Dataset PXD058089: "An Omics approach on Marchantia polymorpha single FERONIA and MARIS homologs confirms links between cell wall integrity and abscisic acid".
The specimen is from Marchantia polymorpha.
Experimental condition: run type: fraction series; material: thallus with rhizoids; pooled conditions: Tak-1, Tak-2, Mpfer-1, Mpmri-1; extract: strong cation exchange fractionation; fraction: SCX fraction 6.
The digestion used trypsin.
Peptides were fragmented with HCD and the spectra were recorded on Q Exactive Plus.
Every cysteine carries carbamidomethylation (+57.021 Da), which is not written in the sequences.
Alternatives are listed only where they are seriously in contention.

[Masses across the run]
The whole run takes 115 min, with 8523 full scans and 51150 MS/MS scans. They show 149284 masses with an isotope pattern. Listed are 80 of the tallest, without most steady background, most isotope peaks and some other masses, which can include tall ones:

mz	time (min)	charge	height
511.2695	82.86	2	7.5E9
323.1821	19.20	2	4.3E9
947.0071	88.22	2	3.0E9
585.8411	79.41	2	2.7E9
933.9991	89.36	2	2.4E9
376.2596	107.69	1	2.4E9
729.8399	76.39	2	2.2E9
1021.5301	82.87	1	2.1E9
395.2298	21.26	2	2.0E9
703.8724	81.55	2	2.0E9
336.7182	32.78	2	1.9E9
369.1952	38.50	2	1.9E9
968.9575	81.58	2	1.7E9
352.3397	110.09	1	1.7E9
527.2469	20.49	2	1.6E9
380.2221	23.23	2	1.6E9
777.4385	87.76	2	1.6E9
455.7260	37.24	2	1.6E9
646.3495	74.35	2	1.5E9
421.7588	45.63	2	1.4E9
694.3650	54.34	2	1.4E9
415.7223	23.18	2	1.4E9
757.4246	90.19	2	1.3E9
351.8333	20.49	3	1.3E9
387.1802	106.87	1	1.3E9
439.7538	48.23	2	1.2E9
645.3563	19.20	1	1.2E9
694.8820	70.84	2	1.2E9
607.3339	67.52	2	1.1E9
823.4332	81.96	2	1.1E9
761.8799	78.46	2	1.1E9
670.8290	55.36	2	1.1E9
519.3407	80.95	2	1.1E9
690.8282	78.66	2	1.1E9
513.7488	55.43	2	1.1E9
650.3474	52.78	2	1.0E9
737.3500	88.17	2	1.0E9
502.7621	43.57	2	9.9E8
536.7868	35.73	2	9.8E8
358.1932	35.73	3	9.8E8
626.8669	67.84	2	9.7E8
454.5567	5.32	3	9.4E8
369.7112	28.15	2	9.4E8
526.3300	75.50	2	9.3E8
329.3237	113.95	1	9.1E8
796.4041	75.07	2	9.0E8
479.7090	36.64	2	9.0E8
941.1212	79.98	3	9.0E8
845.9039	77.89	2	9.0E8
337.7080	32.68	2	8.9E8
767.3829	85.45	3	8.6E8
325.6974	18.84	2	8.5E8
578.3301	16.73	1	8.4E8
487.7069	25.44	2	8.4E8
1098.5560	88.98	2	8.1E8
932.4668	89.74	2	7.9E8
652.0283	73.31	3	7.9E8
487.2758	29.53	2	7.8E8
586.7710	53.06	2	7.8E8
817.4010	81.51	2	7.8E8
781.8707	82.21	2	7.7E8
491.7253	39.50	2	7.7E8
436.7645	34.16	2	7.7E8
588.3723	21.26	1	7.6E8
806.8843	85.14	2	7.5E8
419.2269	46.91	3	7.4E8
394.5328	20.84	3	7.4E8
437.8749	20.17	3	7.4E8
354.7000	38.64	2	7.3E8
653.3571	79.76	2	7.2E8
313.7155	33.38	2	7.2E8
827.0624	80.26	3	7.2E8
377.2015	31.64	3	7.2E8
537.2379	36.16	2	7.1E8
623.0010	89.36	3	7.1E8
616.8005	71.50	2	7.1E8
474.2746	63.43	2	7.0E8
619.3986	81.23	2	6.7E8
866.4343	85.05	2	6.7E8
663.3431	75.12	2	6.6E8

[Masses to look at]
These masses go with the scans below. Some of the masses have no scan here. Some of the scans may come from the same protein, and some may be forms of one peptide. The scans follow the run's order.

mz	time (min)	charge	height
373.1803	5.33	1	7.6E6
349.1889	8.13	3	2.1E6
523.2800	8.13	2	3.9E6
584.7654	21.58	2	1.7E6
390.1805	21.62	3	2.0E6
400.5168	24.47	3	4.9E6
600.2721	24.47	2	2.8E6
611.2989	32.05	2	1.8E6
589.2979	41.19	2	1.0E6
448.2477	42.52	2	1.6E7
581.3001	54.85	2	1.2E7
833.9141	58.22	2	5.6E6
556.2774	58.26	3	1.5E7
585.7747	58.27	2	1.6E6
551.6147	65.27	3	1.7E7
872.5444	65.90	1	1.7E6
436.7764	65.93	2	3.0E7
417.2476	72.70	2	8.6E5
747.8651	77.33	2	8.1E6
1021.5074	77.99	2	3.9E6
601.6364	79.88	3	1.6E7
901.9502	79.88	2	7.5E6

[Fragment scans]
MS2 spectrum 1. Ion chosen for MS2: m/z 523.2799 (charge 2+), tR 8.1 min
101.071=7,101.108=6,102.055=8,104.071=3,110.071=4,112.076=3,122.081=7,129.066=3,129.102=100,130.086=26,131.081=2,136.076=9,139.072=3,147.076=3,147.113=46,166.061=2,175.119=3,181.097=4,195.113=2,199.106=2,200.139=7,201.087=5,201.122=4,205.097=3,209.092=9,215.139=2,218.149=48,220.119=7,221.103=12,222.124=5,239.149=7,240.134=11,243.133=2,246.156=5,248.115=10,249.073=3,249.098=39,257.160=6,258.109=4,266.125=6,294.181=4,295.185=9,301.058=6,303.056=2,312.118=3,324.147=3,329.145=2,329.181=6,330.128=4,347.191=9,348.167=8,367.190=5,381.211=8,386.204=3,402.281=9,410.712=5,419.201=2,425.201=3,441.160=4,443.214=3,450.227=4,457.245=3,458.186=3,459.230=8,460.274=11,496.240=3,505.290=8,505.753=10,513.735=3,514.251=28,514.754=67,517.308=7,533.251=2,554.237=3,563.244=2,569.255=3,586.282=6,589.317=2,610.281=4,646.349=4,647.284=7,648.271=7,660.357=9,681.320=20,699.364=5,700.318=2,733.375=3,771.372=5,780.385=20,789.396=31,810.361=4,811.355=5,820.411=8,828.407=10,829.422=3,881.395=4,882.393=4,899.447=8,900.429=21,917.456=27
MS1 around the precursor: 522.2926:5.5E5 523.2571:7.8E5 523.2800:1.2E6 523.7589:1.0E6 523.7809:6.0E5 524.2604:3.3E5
Ions assigned: {"101.071": "immonium Q", "101.108": "a1", "102.055": "immonium E", "129.102": "y1-H2O", "130.086": "y1-NH3", "147.113": "y1", "200.139": "y2-H2O", "201.122": "y2-NH3", "218.149": "y2", "220.119": "b4-H2O++", "239.149": "b2-H2O", "240.134": "b2-NH3", "257.160": "b2", "312.118": "internal EAE-H2O", "329.145": "internal QEA", "329.181": "y3-H2O", "330.128": "internal EAE", "347.191": "y3", "386.204": "b3", "443.214": "internal EAEI", "450.227": "b8++", "457.245": "b4", "458.186": "internal QEAE", "459.230": "y8++", "460.274": "y4", "569.255": "b5-NH3", "586.282": "b5", "589.317": "y5", "660.357": "y6", "699.364": "b6", "789.396": "y7", "828.407": "b7", "899.447": "b8", "900.429": "y8-NH3", "917.456": "y8"}
Sequence: KQEAEIEAK
Probability correct: 99%
Source protein: Protein ECERIFERUM 7 (AXG93_4773s1560, A0A176WLJ8)

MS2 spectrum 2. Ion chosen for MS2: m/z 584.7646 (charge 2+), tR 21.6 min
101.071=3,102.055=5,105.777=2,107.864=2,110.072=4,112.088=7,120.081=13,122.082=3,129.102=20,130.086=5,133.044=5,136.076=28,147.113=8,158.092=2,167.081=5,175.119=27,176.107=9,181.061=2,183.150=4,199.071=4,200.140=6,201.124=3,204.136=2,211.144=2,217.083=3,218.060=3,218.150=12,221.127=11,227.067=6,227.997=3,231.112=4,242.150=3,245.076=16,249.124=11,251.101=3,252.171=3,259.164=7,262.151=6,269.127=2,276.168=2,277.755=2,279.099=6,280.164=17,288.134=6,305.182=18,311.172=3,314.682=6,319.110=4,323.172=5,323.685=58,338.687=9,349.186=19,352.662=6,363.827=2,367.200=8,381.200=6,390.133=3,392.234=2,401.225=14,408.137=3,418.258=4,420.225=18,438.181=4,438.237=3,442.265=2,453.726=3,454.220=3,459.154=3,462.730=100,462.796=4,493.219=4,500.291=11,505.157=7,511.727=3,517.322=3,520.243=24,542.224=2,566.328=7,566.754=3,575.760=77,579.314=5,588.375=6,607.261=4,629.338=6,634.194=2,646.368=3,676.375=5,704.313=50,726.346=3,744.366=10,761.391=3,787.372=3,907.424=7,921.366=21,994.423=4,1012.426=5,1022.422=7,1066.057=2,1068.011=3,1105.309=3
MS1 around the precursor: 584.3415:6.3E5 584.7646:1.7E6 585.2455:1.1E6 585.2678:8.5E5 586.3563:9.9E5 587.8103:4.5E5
Ions assigned: {"102.055": "a1", "112.088": "immonium R-NH3", "136.076": "immonium Y", "158.092": "y1-NH3", "175.119": "y1", "217.083": "a2", "227.067": "b2-H2O", "245.076": "b2", "251.101": "internal DY-CO", "259.164": "y4++", "279.099": "internal DY", "314.682": "y5-H2O++", "323.685": "y5++", "381.200": "y6++", "390.133": "b3-H2O", "401.225": "y3-NH3", "408.137": "b3", "418.258": "y3", "453.726": "y7-H2O++", "454.220": "y7-NH3++", "462.730": "y7++", "500.291": "y4-NH3", "505.157": "b4-H2O", "511.727": "y8-NH3++", "517.322": "y4", "520.243": "y8++", "575.760": "precursor-H2O++", "629.338": "y5-NH3", "634.194": "b5-H2O", "646.368": "y5", "744.366": "y6-NH3", "761.391": "y6", "907.424": "y7-NH3", "994.423": "b8"}
Sequence: EDYDEVSRR
Probability correct: 99%
Source protein: Phosphoribosylaminoimidazole-succinocarboxamide synthase, chloroplastic (Mp_4g04390, A0AAF6B6A5)

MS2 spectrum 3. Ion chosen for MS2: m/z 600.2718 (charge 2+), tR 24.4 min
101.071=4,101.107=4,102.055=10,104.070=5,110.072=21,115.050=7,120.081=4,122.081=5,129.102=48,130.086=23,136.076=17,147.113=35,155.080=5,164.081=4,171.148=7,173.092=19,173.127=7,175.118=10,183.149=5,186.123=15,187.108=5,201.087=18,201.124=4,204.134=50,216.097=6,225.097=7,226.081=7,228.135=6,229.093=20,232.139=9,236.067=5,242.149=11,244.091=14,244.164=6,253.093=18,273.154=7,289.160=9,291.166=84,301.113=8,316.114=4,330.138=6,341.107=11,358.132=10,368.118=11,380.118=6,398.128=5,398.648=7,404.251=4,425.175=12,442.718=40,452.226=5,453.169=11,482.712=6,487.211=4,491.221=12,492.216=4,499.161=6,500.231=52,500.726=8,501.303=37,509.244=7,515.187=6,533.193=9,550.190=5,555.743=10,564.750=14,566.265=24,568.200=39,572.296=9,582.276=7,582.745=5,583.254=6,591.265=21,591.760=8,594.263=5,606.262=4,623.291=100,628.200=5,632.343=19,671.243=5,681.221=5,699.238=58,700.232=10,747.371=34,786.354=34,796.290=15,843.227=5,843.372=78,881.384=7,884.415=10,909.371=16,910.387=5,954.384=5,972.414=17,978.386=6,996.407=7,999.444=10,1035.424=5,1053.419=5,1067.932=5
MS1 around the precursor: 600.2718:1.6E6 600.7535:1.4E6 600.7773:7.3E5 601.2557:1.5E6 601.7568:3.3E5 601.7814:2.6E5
Ions assigned: {"101.107": "immonium K", "102.055": "immonium E", "110.072": "immonium H", "129.102": "y1-H2O", "130.086": "y1-NH3", "147.113": "y1", "173.092": "a2", "173.127": "internal IS-CO", "186.123": "y2-H2O", "187.108": "y2-NH3", "201.087": "b2", "201.124": "internal IS", "204.134": "y2", "225.097": "internal DH-CO", "242.149": "y5-H2O++", "253.093": "internal DH", "273.154": "y3-H2O", "291.166": "y3", "316.114": "b3", "368.118": "internal DHD", "398.648": "b7++", "404.251": "y4", "425.175": "a4", "442.718": "y8++", "453.169": "b4", "491.221": "y9-H2O++", "499.161": "internal DHDM", "500.231": "y9++", "501.303": "y5", "550.190": "b5-H2O", "555.743": "y10-H2O++", "564.750": "y10++", "568.200": "b5", "591.265": "precursor-H2O++", "591.760": "precursor-NH3++", "632.343": "y6", "671.243": "a6", "681.221": "b6-H2O", "699.238": "b6", "747.371": "y7", "796.290": "b7", "881.384": "a8", "909.371": "b8", "996.407": "b9", "999.444": "y9", "1035.424": "b10-H2O", "1053.419": "b10"}
Sequence: AEDHDMPISGK
Probability correct: 99%
Source protein: Phosphoribosylaminoimidazole-succinocarboxamide synthase, chloroplastic (Mp_4g04390, A0AAF6B6A5)

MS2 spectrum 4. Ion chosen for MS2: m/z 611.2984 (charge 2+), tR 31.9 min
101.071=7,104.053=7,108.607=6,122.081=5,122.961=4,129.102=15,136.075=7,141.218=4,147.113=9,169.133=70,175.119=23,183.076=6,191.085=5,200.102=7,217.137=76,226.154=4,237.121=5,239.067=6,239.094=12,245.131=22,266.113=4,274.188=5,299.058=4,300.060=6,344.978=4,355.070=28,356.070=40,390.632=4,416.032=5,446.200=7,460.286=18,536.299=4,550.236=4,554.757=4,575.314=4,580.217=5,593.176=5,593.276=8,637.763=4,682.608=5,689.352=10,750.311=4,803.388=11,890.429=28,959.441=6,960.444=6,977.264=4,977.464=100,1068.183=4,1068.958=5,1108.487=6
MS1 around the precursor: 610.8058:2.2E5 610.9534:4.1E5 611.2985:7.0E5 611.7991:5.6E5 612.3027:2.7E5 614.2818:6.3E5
Ions assigned: {"104.053": "immonium M", "175.119": "y1", "217.137": "a2", "245.131": "b2", "274.188": "y2", "460.286": "y4", "554.757": "y10++", "575.314": "y5", "689.352": "y6", "803.388": "y7", "890.429": "y8", "959.441": "y9-H2O", "960.444": "y9-NH3", "977.464": "y9", "1108.487": "y10"}
Sequence: LMSSNNDSVVR
Probability correct: 99%
Source protein: Uncharacterized protein (AXG93_1231s1240, A0A176VRS5)

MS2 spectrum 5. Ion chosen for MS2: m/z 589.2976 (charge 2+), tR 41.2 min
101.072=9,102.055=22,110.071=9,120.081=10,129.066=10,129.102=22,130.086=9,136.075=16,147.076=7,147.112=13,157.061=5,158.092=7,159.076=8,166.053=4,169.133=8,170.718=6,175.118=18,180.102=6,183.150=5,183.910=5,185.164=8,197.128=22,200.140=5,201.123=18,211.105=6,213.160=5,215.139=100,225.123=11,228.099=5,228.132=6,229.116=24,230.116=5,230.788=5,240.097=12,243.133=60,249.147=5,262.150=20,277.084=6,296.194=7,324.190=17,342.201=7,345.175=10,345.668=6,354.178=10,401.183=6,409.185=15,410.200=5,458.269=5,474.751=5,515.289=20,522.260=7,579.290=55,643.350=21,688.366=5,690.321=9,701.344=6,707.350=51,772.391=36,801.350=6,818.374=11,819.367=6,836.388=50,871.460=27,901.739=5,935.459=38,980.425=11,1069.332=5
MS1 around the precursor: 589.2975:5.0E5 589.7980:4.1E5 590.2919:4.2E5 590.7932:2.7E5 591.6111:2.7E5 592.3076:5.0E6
Ions assigned: {"101.072": "immonium Q", "102.055": "a1", "158.092": "y1-NH3", "175.118": "y1", "185.164": "internal IV-CO", "201.123": "internal VE-CO", "211.105": "internal VE-H2O", "213.160": "internal IV", "215.139": "a2", "225.123": "b2-H2O", "229.116": "internal VE", "243.133": "b2", "262.150": "y2", "324.190": "b3-H2O", "342.201": "b3", "345.175": "y6-H2O++", "345.668": "y6-NH3++", "354.178": "y6++", "409.185": "y3", "458.269": "y4-CH4SO", "515.289": "y5-CH4SO", "579.290": "y5", "643.350": "y6-CH4SO", "690.321": "y6-NH3", "707.350": "y6", "772.391": "y7-CH4SO", "818.374": "y7-H2O", "819.367": "y7-NH3", "836.388": "y7", "871.460": "y8-CH4SO", "935.459": "y8"}
Sequence: EIVEQGLM(+15.99)SR
Probability correct: 99%
Source protein: Phosphoribosylaminoimidazole-succinocarboxamide synthase, chloroplastic (Mp_4g04390, A0AAF6B6A5)

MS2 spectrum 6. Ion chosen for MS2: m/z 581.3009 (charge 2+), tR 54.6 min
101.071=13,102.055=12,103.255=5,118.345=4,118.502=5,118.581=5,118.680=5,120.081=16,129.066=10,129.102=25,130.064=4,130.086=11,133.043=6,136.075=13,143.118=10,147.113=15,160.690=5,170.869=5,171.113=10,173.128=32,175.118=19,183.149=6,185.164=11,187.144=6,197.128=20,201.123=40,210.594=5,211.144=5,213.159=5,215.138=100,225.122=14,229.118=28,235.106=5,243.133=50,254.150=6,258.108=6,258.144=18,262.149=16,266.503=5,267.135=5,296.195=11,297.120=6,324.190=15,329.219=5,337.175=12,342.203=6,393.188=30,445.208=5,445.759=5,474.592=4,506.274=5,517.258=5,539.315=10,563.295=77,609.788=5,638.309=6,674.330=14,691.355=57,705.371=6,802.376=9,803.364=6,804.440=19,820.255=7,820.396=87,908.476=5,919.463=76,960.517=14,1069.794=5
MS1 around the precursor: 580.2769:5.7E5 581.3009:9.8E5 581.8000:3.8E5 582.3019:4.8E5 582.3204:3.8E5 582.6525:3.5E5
Compared with scan 5, the neutral mass is about 15.99 Da lighter. The peaks in common include that scan's b2, b3, y1 and y2. Moved by the same mass: that scan's y3 to 393.188, y5 to 563.295, y6 to 691.355, y7 to 820.396, y8 to 919.463.
Ions assigned: {"101.071": "immonium Q", "102.055": "a1", "143.118": "internal GL-CO", "171.113": "internal GL", "175.118": "y1", "185.164": "internal IV-CO", "201.123": "internal VE-CO", "213.159": "internal IV", "215.138": "a2", "225.122": "b2-H2O", "229.118": "internal VE", "243.133": "b2", "258.108": "internal EQ", "262.149": "y2", "324.190": "b3-H2O", "337.175": "y6-H2O++", "342.203": "b3", "393.188": "y3", "506.274": "y4", "563.295": "y5", "638.309": "b6-H2O", "674.330": "y6-NH3", "691.355": "y6", "803.364": "y7-NH3", "820.396": "y7", "919.463": "y8"}
Sequence: EIVEQGLMSR
Probability correct: 99%
Source protein: Phosphoribosylaminoimidazole-succinocarboxamide synthase, chloroplastic (Mp_4g04390, A0AAF6B6A5)

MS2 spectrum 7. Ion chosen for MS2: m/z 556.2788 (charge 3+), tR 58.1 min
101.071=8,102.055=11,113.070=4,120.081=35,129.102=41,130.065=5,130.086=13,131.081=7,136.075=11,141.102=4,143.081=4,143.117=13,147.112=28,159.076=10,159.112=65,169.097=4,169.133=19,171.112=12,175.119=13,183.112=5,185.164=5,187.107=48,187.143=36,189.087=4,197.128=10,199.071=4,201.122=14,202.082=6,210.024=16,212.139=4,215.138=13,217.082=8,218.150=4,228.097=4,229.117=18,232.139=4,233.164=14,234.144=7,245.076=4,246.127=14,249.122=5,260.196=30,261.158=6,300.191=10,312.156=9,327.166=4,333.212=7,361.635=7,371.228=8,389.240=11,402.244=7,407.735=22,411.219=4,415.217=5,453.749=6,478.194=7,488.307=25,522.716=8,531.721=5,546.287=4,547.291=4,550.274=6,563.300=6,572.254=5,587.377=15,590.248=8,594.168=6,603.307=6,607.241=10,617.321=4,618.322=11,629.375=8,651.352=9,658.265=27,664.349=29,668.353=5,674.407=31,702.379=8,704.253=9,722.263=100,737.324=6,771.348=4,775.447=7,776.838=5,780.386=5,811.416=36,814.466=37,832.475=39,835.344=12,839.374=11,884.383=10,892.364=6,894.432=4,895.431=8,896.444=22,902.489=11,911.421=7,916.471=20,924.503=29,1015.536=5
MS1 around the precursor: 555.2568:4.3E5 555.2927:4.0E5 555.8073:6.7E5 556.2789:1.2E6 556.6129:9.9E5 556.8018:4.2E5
Ions assigned: {"102.055": "immonium E", "129.102": "y1-H2O", "130.086": "y1-NH3", "147.112": "y1", "212.139": "b2-CH4SO", "260.196": "y2", "361.635": "b6++", "371.228": "y3-H2O", "389.240": "y3", "407.735": "y8-H2O++", "415.217": "internal SVVE", "478.194": "b4", "488.307": "y4", "531.721": "b10-H2O++", "550.274": "precursor-H2O+++", "587.377": "y5", "607.241": "b5", "658.265": "b6-CH4SO", "674.407": "y6", "704.253": "b6-H2O", "722.263": "b6", "771.348": "b7-CH4SO", "775.447": "y7", "814.466": "y8-H2O", "832.475": "y8", "835.344": "b7", "892.364": "b8"}
Sequence: KM(+15.99)SDEDIGTSVVELK
Probability correct: 99%
Source protein: Large ribosomal subunit protein uL29c (AXG93_4485s1200, A0A176WH53)

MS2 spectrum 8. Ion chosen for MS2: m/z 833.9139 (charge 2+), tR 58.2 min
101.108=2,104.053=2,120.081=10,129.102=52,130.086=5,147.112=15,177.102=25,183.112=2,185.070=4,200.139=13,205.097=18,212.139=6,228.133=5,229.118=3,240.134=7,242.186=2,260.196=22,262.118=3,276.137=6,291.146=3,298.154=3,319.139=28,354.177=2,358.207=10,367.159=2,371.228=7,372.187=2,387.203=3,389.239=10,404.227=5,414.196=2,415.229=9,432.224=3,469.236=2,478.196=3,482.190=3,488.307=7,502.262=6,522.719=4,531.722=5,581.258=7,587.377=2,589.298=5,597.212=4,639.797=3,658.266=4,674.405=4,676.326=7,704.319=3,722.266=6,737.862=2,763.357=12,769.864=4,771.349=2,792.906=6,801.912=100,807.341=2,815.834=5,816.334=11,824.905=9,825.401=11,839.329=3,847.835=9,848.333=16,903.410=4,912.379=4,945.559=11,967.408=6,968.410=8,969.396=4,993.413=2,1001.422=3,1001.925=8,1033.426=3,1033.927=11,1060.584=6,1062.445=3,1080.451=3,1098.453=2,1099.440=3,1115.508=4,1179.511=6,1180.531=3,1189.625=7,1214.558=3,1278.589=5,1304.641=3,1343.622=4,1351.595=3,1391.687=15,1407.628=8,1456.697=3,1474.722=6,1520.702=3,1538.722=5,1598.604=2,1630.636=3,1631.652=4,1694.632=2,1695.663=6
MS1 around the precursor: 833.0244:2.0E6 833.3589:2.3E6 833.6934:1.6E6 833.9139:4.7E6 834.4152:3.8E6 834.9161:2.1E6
Same neutral mass as scan 7, in a different charge state and at about the same time. Shared peaks include that scan's b4, b6, y1, y2, y3, y4, y5 and y6.
Ions assigned: {"101.108": "a1", "104.053": "immonium M", "129.102": "y1-H2O", "130.086": "y1-NH3", "147.112": "y1", "212.139": "b2-CH4SO", "242.186": "y2-H2O", "260.196": "y2", "276.137": "b2", "371.228": "y3-H2O", "389.239": "y3", "414.196": "b4-CH4SO", "478.196": "b4", "488.307": "y4", "531.722": "b10-H2O++", "581.258": "b11-H2O++", "587.377": "y5", "639.797": "b12++", "658.266": "b6-CH4SO", "674.405": "y6", "704.319": "b13++", "722.266": "b6", "737.862": "y14-CH4SO++", "769.864": "y14++", "771.349": "b7-CH4SO", "801.912": "precursor-CH4SO++", "824.905": "precursor-H2O++", "825.401": "precursor-NH3++", "945.559": "y9", "993.413": "b9", "1060.584": "y10", "1062.445": "b10-H2O", "1080.451": "b10", "1179.511": "b11", "1189.625": "y11", "1278.589": "b12", "1304.641": "y12", "1343.622": "b13-CH4SO", "1391.687": "y13", "1407.628": "b13", "1474.722": "y14-CH4SO", "1520.702": "b14", "1538.722": "y14"}
Sequence: KM(+15.99)SDEDIGTSVVELK
Probability correct: 99%
Source protein: Large ribosomal subunit protein uL29c (AXG93_4485s1200, A0A176WH53)
Looks chimeric with: GFNIGGEKPPGDDDMGM(+15.99)SSSSGPGGK, 3+, precursor 833.02. Ions: b2 205.097, b3 319.139, y4 358.207, y5 415.229, b4 432.224, y6 502.262, y8 676.326, y9 763.357, y11 967.408, y12 1098.453

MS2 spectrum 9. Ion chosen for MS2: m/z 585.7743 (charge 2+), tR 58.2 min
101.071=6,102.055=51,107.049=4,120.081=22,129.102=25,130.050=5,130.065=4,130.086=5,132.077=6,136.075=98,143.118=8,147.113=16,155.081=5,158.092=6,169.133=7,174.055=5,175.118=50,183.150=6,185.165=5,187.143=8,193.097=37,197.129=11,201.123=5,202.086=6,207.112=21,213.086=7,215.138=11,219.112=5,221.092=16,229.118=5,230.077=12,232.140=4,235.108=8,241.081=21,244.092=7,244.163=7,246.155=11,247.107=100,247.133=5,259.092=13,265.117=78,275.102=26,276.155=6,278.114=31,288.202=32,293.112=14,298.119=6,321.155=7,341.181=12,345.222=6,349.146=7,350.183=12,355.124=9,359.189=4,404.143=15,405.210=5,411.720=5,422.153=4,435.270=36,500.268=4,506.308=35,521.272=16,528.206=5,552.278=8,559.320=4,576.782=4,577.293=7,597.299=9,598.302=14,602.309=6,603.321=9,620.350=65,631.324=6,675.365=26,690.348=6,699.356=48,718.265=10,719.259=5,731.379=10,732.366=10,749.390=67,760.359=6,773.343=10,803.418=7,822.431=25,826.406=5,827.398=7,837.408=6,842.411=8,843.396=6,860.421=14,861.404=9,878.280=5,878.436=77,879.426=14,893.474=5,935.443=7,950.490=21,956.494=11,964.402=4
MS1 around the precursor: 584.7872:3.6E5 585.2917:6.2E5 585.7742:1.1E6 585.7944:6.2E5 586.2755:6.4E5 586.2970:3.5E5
Ions assigned: {"102.055": "a1", "120.081": "immonium F", "136.075": "immonium Y", "158.092": "y1-NH3", "175.118": "y1", "219.112": "internal AF", "241.081": "internal EE-H2O", "244.092": "internal EN", "259.092": "internal EE", "265.117": "a2", "275.102": "b2-H2O", "288.202": "y2", "293.112": "b2", "404.143": "b3-H2O", "422.153": "b3", "435.270": "y3", "506.308": "y4", "603.321": "y5-NH3", "620.350": "y5", "718.265": "b6-H2O", "731.379": "y6-H2O", "732.366": "y6-NH3", "749.390": "y6", "860.421": "y7-H2O", "861.404": "y7-NH3", "878.436": "y7"}
Sequence: EYEENAFLR
Probability correct: 99%
Source protein: TOG domain-containing protein (Mp_1g21520, A0AAF6ASQ6)

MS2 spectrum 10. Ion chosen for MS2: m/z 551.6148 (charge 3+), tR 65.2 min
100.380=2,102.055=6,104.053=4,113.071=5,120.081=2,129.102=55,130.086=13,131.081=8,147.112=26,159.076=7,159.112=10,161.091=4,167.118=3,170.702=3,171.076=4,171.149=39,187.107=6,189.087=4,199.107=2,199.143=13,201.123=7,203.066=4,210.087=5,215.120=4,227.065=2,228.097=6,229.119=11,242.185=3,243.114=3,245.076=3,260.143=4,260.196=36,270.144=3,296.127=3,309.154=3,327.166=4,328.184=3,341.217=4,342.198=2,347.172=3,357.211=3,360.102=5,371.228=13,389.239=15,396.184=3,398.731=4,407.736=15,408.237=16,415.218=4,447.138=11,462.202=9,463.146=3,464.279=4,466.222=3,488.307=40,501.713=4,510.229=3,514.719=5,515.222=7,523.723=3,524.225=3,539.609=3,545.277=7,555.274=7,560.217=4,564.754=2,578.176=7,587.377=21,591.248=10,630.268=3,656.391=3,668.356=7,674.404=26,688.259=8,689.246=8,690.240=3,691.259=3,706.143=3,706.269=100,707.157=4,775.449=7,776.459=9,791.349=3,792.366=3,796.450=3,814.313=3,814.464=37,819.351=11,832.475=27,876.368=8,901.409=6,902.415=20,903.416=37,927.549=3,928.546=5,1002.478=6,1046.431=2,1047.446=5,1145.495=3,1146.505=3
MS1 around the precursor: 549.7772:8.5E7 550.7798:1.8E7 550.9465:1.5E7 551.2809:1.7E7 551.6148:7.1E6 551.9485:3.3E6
Ions assigned: {"102.055": "immonium E", "104.053": "immonium M", "129.102": "y1-H2O", "130.086": "y1-NH3", "131.081": "internal GT-CO", "147.112": "y1", "159.076": "internal GT", "159.112": "internal SV-CO", "161.091": "internal TS-CO", "171.076": "internal TS-H2O", "171.149": "internal VV-CO", "187.107": "internal SV", "189.087": "internal TS", "199.143": "internal VV", "201.123": "internal DI-CO", "203.066": "internal SD", "227.065": "internal DE-H2O", "229.119": "internal DI", "242.185": "y2-H2O", "243.114": "b2-NH3", "245.076": "internal DE", "260.143": "b2", "260.196": "y2", "296.127": "b5++", "328.184": "internal VVE", "347.172": "b3", "360.102": "internal DED", "371.228": "y3-H2O", "389.239": "y3", "407.736": "y8-H2O++", "408.237": "y8-NH3++", "415.218": "internal SVVE", "447.138": "internal SDED", "462.202": "b4", "463.146": "internal MSDE", "464.279": "y9-H2O++", "488.307": "y4", "523.723": "b10-H2O++", "524.225": "b10-NH3++", "545.277": "precursor-NH3+++", "587.377": "y5", "591.248": "b5", "656.391": "y6-H2O", "674.404": "y6", "688.259": "b6-H2O", "689.246": "b6-NH3", "706.269": "b6", "775.449": "y7", "776.459": "y7 M+1", "814.464": "y8-H2O", "819.351": "b7", "832.475": "y8", "876.368": "b8", "927.549": "y9-H2O", "928.546": "y9-NH3", "1046.431": "b10-H2O", "1047.446": "b10-NH3", "1145.495": "b11-H2O", "1146.505": "b11-NH3"}
Sequence: KMSDEDIGTSVVELK via the M+2 peak
Probability correct: 99%
Source protein: Large ribosomal subunit protein uL29c (AXG93_4485s1200, A0A176WH53)

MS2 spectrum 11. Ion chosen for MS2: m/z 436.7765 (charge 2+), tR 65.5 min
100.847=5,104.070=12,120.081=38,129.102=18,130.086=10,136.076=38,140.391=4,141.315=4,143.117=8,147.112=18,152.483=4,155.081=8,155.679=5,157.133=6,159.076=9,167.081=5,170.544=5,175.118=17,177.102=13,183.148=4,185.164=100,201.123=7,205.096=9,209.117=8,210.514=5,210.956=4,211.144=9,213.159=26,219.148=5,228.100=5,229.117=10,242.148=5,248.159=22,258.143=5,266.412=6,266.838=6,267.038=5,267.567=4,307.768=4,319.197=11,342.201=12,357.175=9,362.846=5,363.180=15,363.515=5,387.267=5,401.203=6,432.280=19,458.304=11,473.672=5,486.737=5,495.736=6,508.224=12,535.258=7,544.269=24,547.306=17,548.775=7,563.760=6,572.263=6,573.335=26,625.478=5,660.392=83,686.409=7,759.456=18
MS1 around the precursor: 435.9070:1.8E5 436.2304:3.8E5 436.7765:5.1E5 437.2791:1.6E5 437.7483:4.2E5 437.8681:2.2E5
Ions assigned: {"129.102": "y1-H2O", "130.086": "y1-NH3", "147.112": "y1", "185.164": "a2", "201.123": "internal ID-CO", "213.159": "b2", "229.117": "internal ID", "248.159": "y2", "319.197": "y3", "342.201": "internal IDL", "401.203": "internal DLAT", "432.280": "y4", "547.306": "y5", "660.392": "y6", "759.456": "y7"}
Sequence: LVIDLATK
Probability correct: 99%
Source protein: TOG domain-containing protein (Mp_1g21520, A0AAF6ASQ6)

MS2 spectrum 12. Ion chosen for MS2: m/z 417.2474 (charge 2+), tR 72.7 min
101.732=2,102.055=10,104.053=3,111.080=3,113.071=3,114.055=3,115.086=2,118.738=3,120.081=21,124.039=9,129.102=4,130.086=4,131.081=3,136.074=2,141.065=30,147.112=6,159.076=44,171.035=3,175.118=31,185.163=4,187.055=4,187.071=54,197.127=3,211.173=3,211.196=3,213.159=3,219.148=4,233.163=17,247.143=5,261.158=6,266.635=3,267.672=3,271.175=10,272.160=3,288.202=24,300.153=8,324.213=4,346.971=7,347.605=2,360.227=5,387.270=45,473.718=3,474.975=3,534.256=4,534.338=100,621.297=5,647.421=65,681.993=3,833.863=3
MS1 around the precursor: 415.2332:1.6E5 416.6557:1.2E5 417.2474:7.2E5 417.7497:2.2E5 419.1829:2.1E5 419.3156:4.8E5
Ions assigned: {"102.055": "immonium E", "120.081": "immonium F", "159.076": "a2", "175.118": "y1", "185.163": "internal VL-CO", "187.071": "b2", "213.159": "internal VL", "219.148": "internal FV-CO", "233.163": "internal LF-CO", "247.143": "internal FV", "261.158": "internal LF", "267.672": "y4++", "271.175": "y2-NH3", "272.160": "a3", "288.202": "y2", "300.153": "b3", "324.213": "y5++", "360.227": "internal LFV", "387.270": "y3", "534.338": "y4", "647.421": "y5"}
Sequence: GELFVLR
Probability correct: 99%
Source protein: Large ribosomal subunit protein uL29c (AXG93_4485s1200, A0A176WH53)

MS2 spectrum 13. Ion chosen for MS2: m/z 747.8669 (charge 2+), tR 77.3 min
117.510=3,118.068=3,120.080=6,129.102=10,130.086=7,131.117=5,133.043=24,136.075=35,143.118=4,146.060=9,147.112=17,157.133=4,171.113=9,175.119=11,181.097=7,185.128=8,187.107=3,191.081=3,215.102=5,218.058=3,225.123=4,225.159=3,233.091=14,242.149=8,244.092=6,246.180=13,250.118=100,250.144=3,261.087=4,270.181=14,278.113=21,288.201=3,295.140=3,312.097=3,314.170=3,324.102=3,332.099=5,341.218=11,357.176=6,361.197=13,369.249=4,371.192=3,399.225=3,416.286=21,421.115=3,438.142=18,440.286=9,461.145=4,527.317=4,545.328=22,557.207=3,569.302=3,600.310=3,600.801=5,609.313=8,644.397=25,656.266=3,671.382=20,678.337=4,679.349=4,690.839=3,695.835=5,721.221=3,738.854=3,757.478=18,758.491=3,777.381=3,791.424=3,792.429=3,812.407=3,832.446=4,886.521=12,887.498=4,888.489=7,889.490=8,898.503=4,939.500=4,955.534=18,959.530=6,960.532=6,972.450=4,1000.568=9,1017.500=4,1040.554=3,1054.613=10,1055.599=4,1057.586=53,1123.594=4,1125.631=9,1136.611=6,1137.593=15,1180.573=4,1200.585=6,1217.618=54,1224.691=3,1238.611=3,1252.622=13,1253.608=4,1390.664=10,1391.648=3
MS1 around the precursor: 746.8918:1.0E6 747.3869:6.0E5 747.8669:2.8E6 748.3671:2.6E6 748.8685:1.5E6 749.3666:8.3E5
Ions assigned: {"129.102": "y1-H2O", "130.086": "y1-NH3", "133.043": "immonium C(cam)", "136.075": "immonium Y", "143.118": "internal GL-CO", "147.112": "y1", "171.113": "internal GL", "218.058": "internal CG", "244.092": "internal NE", "246.180": "y2", "250.118": "a2", "261.087": "b2-NH3", "270.181": "internal GLV", "278.113": "b2", "324.102": "internal YC", "332.099": "internal CGN", "357.176": "internal NEL", "399.225": "internal LVEG", "416.286": "y4", "421.115": "b3-NH3", "438.142": "b3", "461.145": "internal CGNE", "527.317": "y5-H2O", "545.328": "y5", "600.310": "y11-H2O++", "600.801": "y11-NH3++", "609.313": "y11++", "644.397": "y6", "690.839": "y12++", "721.221": "b6-NH3", "738.854": "precursor-H2O++", "757.478": "y7", "886.521": "y8", "1000.568": "y9", "1040.554": "y10-NH3", "1057.586": "y10", "1200.585": "y11-NH3", "1217.618": "y11"}
Sequence: NYCGNELVEGLVK
Probability correct: 99%
Source protein: Phosphoribosylaminoimidazole-succinocarboxamide synthase, chloroplastic (Mp_4g04390, A0AAF6B6A5)

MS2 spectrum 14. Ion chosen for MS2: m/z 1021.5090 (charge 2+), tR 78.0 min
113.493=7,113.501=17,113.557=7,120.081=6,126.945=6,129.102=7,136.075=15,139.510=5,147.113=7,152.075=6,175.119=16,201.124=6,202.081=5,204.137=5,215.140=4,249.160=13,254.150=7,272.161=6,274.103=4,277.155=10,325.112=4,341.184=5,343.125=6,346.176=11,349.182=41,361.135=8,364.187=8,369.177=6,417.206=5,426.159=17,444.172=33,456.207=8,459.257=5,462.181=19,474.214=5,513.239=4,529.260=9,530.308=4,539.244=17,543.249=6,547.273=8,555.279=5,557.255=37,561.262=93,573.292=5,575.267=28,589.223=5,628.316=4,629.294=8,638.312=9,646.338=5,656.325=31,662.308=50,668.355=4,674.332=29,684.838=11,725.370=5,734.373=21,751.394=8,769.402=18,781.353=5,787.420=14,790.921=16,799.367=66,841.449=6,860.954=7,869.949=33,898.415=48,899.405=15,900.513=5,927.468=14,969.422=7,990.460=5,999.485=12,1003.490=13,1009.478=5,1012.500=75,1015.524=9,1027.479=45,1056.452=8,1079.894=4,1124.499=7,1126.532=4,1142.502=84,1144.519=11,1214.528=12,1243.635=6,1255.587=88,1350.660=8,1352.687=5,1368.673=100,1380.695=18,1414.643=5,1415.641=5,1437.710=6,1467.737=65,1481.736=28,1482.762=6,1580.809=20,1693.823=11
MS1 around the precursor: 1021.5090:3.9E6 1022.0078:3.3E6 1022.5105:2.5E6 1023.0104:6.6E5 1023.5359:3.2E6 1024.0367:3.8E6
Ions assigned: {"175.119": "y1", "215.140": "internal TI", "254.150": "internal GTI-H2O", "272.161": "internal GTI", "274.103": "internal DGT", "343.125": "b4-H2O", "349.182": "y3", "361.135": "b4", "444.172": "b5-H2O", "462.181": "b5", "543.249": "y5-H2O", "547.273": "a6", "557.255": "b6-H2O", "561.262": "y5", "575.267": "b6", "646.338": "a7", "656.325": "b7-H2O", "662.308": "y6", "674.332": "b7", "684.838": "y12++", "725.370": "y13-H2O++", "734.373": "y13++", "769.402": "b8-H2O", "781.353": "y7-H2O", "787.420": "b8", "790.921": "y14++", "799.367": "y7", "869.949": "y16++", "927.468": "y17++", "1012.500": "precursor-H2O++", "1015.524": "b10", "1027.479": "y9", "1124.499": "y10-H2O", "1142.502": "y10", "1243.635": "b12", "1255.587": "y11", "1350.660": "y12-H2O", "1368.673": "y12", "1380.695": "b13", "1467.737": "y13", "1481.736": "b14", "1580.809": "y14", "1693.823": "b16"}
Sequence: TSDGTIVLLDEVHTPDSSR
Probability correct: 99%
Source protein: Phosphoribosylaminoimidazole-succinocarboxamide synthase, chloroplastic (Mp_4g04390, A0AAF6B6A5)

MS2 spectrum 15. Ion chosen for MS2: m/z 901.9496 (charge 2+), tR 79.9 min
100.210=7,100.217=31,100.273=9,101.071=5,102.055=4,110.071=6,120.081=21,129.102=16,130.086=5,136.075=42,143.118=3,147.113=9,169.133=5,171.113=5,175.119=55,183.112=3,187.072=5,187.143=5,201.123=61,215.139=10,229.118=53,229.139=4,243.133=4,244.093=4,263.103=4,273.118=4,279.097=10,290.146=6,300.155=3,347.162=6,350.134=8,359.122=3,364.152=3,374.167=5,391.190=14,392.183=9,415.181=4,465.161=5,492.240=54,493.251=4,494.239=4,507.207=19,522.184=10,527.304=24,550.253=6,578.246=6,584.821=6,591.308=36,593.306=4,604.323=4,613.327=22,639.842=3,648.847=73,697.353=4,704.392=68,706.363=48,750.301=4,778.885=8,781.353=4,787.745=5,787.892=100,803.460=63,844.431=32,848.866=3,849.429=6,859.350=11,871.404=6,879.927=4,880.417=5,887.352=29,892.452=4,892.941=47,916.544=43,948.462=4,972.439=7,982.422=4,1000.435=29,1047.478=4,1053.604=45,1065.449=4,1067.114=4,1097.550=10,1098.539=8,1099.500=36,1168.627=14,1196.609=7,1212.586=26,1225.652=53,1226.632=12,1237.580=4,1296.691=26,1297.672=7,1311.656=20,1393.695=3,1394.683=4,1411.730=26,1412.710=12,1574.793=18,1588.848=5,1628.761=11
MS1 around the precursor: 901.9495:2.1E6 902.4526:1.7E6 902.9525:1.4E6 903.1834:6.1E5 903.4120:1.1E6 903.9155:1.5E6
Ions assigned: {"110.071": "immonium H", "136.075": "immonium Y", "175.119": "y1", "187.072": "internal DA", "201.123": "a2", "229.118": "b2", "244.093": "internal DAG", "273.118": "y2-NH3", "279.097": "internal YD", "290.146": "y2", "350.134": "internal YDA", "374.167": "b3-H2O", "391.190": "y3", "392.183": "b3", "492.240": "y4", "507.207": "b4", "527.304": "y9++", "550.253": "b10++", "578.246": "b5", "584.821": "y10++", "591.308": "y5", "604.323": "y11-H2O++", "613.327": "y11++", "639.842": "y12-H2O++", "648.847": "y12++", "697.353": "y13-H2O++", "704.392": "y6", "706.363": "y13++", "750.301": "b7", "778.885": "y14-H2O++", "787.892": "y14++", "803.460": "y7", "844.431": "y15++", "887.352": "b8", "892.941": "precursor-H2O++", "916.544": "y8", "972.439": "a9", "982.422": "b9-H2O", "1000.435": "b9", "1053.604": "y9", "1099.500": "b10", "1168.627": "y10", "1212.586": "b11", "1225.652": "y11", "1296.691": "y12", "1311.656": "b12", "1393.695": "y13-H2O", "1394.683": "b13-H2O", "1412.710": "b13", "1574.793": "y14", "1628.761": "b15"}
Sequence: DIYDAGDHLVLVTTDR
Probability correct: 99%
Source protein: Phosphoribosylaminoimidazole-succinocarboxamide synthase, chloroplastic (Mp_4g04390, A0AAF6B6A5)

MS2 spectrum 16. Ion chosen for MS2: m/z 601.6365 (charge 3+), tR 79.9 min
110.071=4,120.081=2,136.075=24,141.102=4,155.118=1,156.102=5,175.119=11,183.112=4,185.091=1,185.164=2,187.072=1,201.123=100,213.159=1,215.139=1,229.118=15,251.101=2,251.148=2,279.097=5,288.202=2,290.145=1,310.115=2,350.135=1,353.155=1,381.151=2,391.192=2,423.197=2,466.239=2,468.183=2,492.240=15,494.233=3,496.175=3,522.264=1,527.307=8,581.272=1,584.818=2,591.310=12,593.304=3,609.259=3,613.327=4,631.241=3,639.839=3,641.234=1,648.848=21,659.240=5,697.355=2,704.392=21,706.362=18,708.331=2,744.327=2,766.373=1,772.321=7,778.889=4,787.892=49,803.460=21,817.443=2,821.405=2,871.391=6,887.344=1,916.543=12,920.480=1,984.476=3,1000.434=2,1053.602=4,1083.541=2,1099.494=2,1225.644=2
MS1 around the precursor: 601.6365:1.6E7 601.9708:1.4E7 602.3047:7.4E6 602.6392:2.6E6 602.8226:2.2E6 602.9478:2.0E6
The same neutral mass as scan 15, at another charge and at about the same time. Shared peaks include scan 15's y9, y9++, y10++, y11, y11++, y12++, y13++ and y14++.
Ions assigned: {"110.071": "immonium H", "136.075": "immonium Y", "175.119": "y1", "185.164": "internal LV-CO", "187.072": "internal DA", "201.123": "a2", "213.159": "internal LV", "229.118": "b2", "251.101": "internal YD-CO", "251.148": "internal HL", "279.097": "internal YD", "290.145": "y2", "310.115": "internal GDH", "350.135": "internal YDA", "381.151": "internal AGDH", "391.192": "y3", "423.197": "internal GDHL", "492.240": "y4", "527.307": "y9++", "584.818": "y10++", "591.310": "y5", "613.327": "y11++", "639.839": "y12-H2O++", "648.848": "y12++", "697.355": "y13-H2O++", "704.392": "y6", "706.362": "y13++", "778.889": "y14-H2O++", "787.892": "y14++", "803.460": "y7", "887.344": "b8", "916.543": "y8", "1000.434": "b9", "1053.602": "y9", "1099.494": "b10", "1225.644": "y11"}
Sequence: DIYDAGDHLVLVTTDR
Probability correct: 99%
Source protein: Phosphoribosylaminoimidazole-succinocarboxamide synthase, chloroplastic (Mp_4g04390, A0AAF6B6A5)

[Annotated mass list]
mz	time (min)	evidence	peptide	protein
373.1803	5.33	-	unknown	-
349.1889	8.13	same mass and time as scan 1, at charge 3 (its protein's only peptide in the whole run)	KQEAEIEAK	Protein ECERIFERUM 7 (A0A176WLJ8) (rests on one peptide)
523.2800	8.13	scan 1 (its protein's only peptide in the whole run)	KQEAEIEAK	Protein ECERIFERUM 7 (A0A176WLJ8) (rests on one peptide)
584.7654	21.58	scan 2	EDYDEVSRR	Phosphoribosylaminoimidazole-succinocarboxamide synthase, chloroplastic (A0AAF6B6A5)
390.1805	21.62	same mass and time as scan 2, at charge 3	EDYDEVSRR	Phosphoribosylaminoimidazole-succinocarboxamide synthase, chloroplastic (A0AAF6B6A5)
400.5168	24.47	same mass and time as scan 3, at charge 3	AEDHDMPISGK	Phosphoribosylaminoimidazole-succinocarboxamide synthase, chloroplastic (A0AAF6B6A5)
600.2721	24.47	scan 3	AEDHDMPISGK	Phosphoribosylaminoimidazole-succinocarboxamide synthase, chloroplastic (A0AAF6B6A5)
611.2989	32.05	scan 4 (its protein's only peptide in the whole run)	LMSSNNDSVVR	Uncharacterized protein (A0A176VRS5) (rests on one peptide)
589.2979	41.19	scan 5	EIVEQGLM(+15.99)SR	Phosphoribosylaminoimidazole-succinocarboxamide synthase, chloroplastic (A0AAF6B6A5)
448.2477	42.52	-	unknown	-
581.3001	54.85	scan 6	EIVEQGLMSR	Phosphoribosylaminoimidazole-succinocarboxamide synthase, chloroplastic (A0AAF6B6A5)
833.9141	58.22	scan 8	KM(+15.99)SDEDIGTSVVELK	Large ribosomal subunit protein uL29c (A0A176WH53)
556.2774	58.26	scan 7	KM(+15.99)SDEDIGTSVVELK	Large ribosomal subunit protein uL29c (A0A176WH53)
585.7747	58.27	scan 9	EYEENAFLR	TOG domain-containing protein (A0AAF6ASQ6)
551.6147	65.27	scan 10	KMSDEDIGTSVVELK via the M+2 peak	Large ribosomal subunit protein uL29c (A0A176WH53)
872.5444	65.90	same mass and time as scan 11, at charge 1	LVIDLATK	TOG domain-containing protein (A0AAF6ASQ6)
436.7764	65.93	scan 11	LVIDLATK	TOG domain-containing protein (A0AAF6ASQ6)
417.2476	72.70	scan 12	GELFVLR	Large ribosomal subunit protein uL29c (A0A176WH53)
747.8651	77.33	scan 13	NYCGNELVEGLVK	Phosphoribosylaminoimidazole-succinocarboxamide synthase, chloroplastic (A0AAF6B6A5)
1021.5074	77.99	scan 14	TSDGTIVLLDEVHTPDSSR	Phosphoribosylaminoimidazole-succinocarboxamide synthase, chloroplastic (A0AAF6B6A5)
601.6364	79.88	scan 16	DIYDAGDHLVLVTTDR	Phosphoribosylaminoimidazole-succinocarboxamide synthase, chloroplastic (A0AAF6B6A5)
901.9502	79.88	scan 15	DIYDAGDHLVLVTTDR	Phosphoribosylaminoimidazole-succinocarboxamide synthase, chloroplastic (A0AAF6B6A5)

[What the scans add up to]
- Scans 2, 3, 5, 6, 13, 14, 15 and 16: 6 peptides of Phosphoribosylaminoimidazole-succinocarboxamide synthase, chloroplastic (Mp_4g04390, A0AAF6B6A5). These scans cover residues 131-146, 228-240, 255-284 and 313-331 of its 425 residues.
- Scans 7, 8, 10 and 12: 2 peptides of Large ribosomal subunit protein uL29c (AXG93_4485s1200, A0A176WH53). These scans cover residues 68-89 of its 157 residues.
- Scans 9 and 11: 2 peptides of TOG domain-containing protein (Mp_1g21520, A0AAF6ASQ6). These scans cover residues 313-321 and 852-859 of its 892 residues.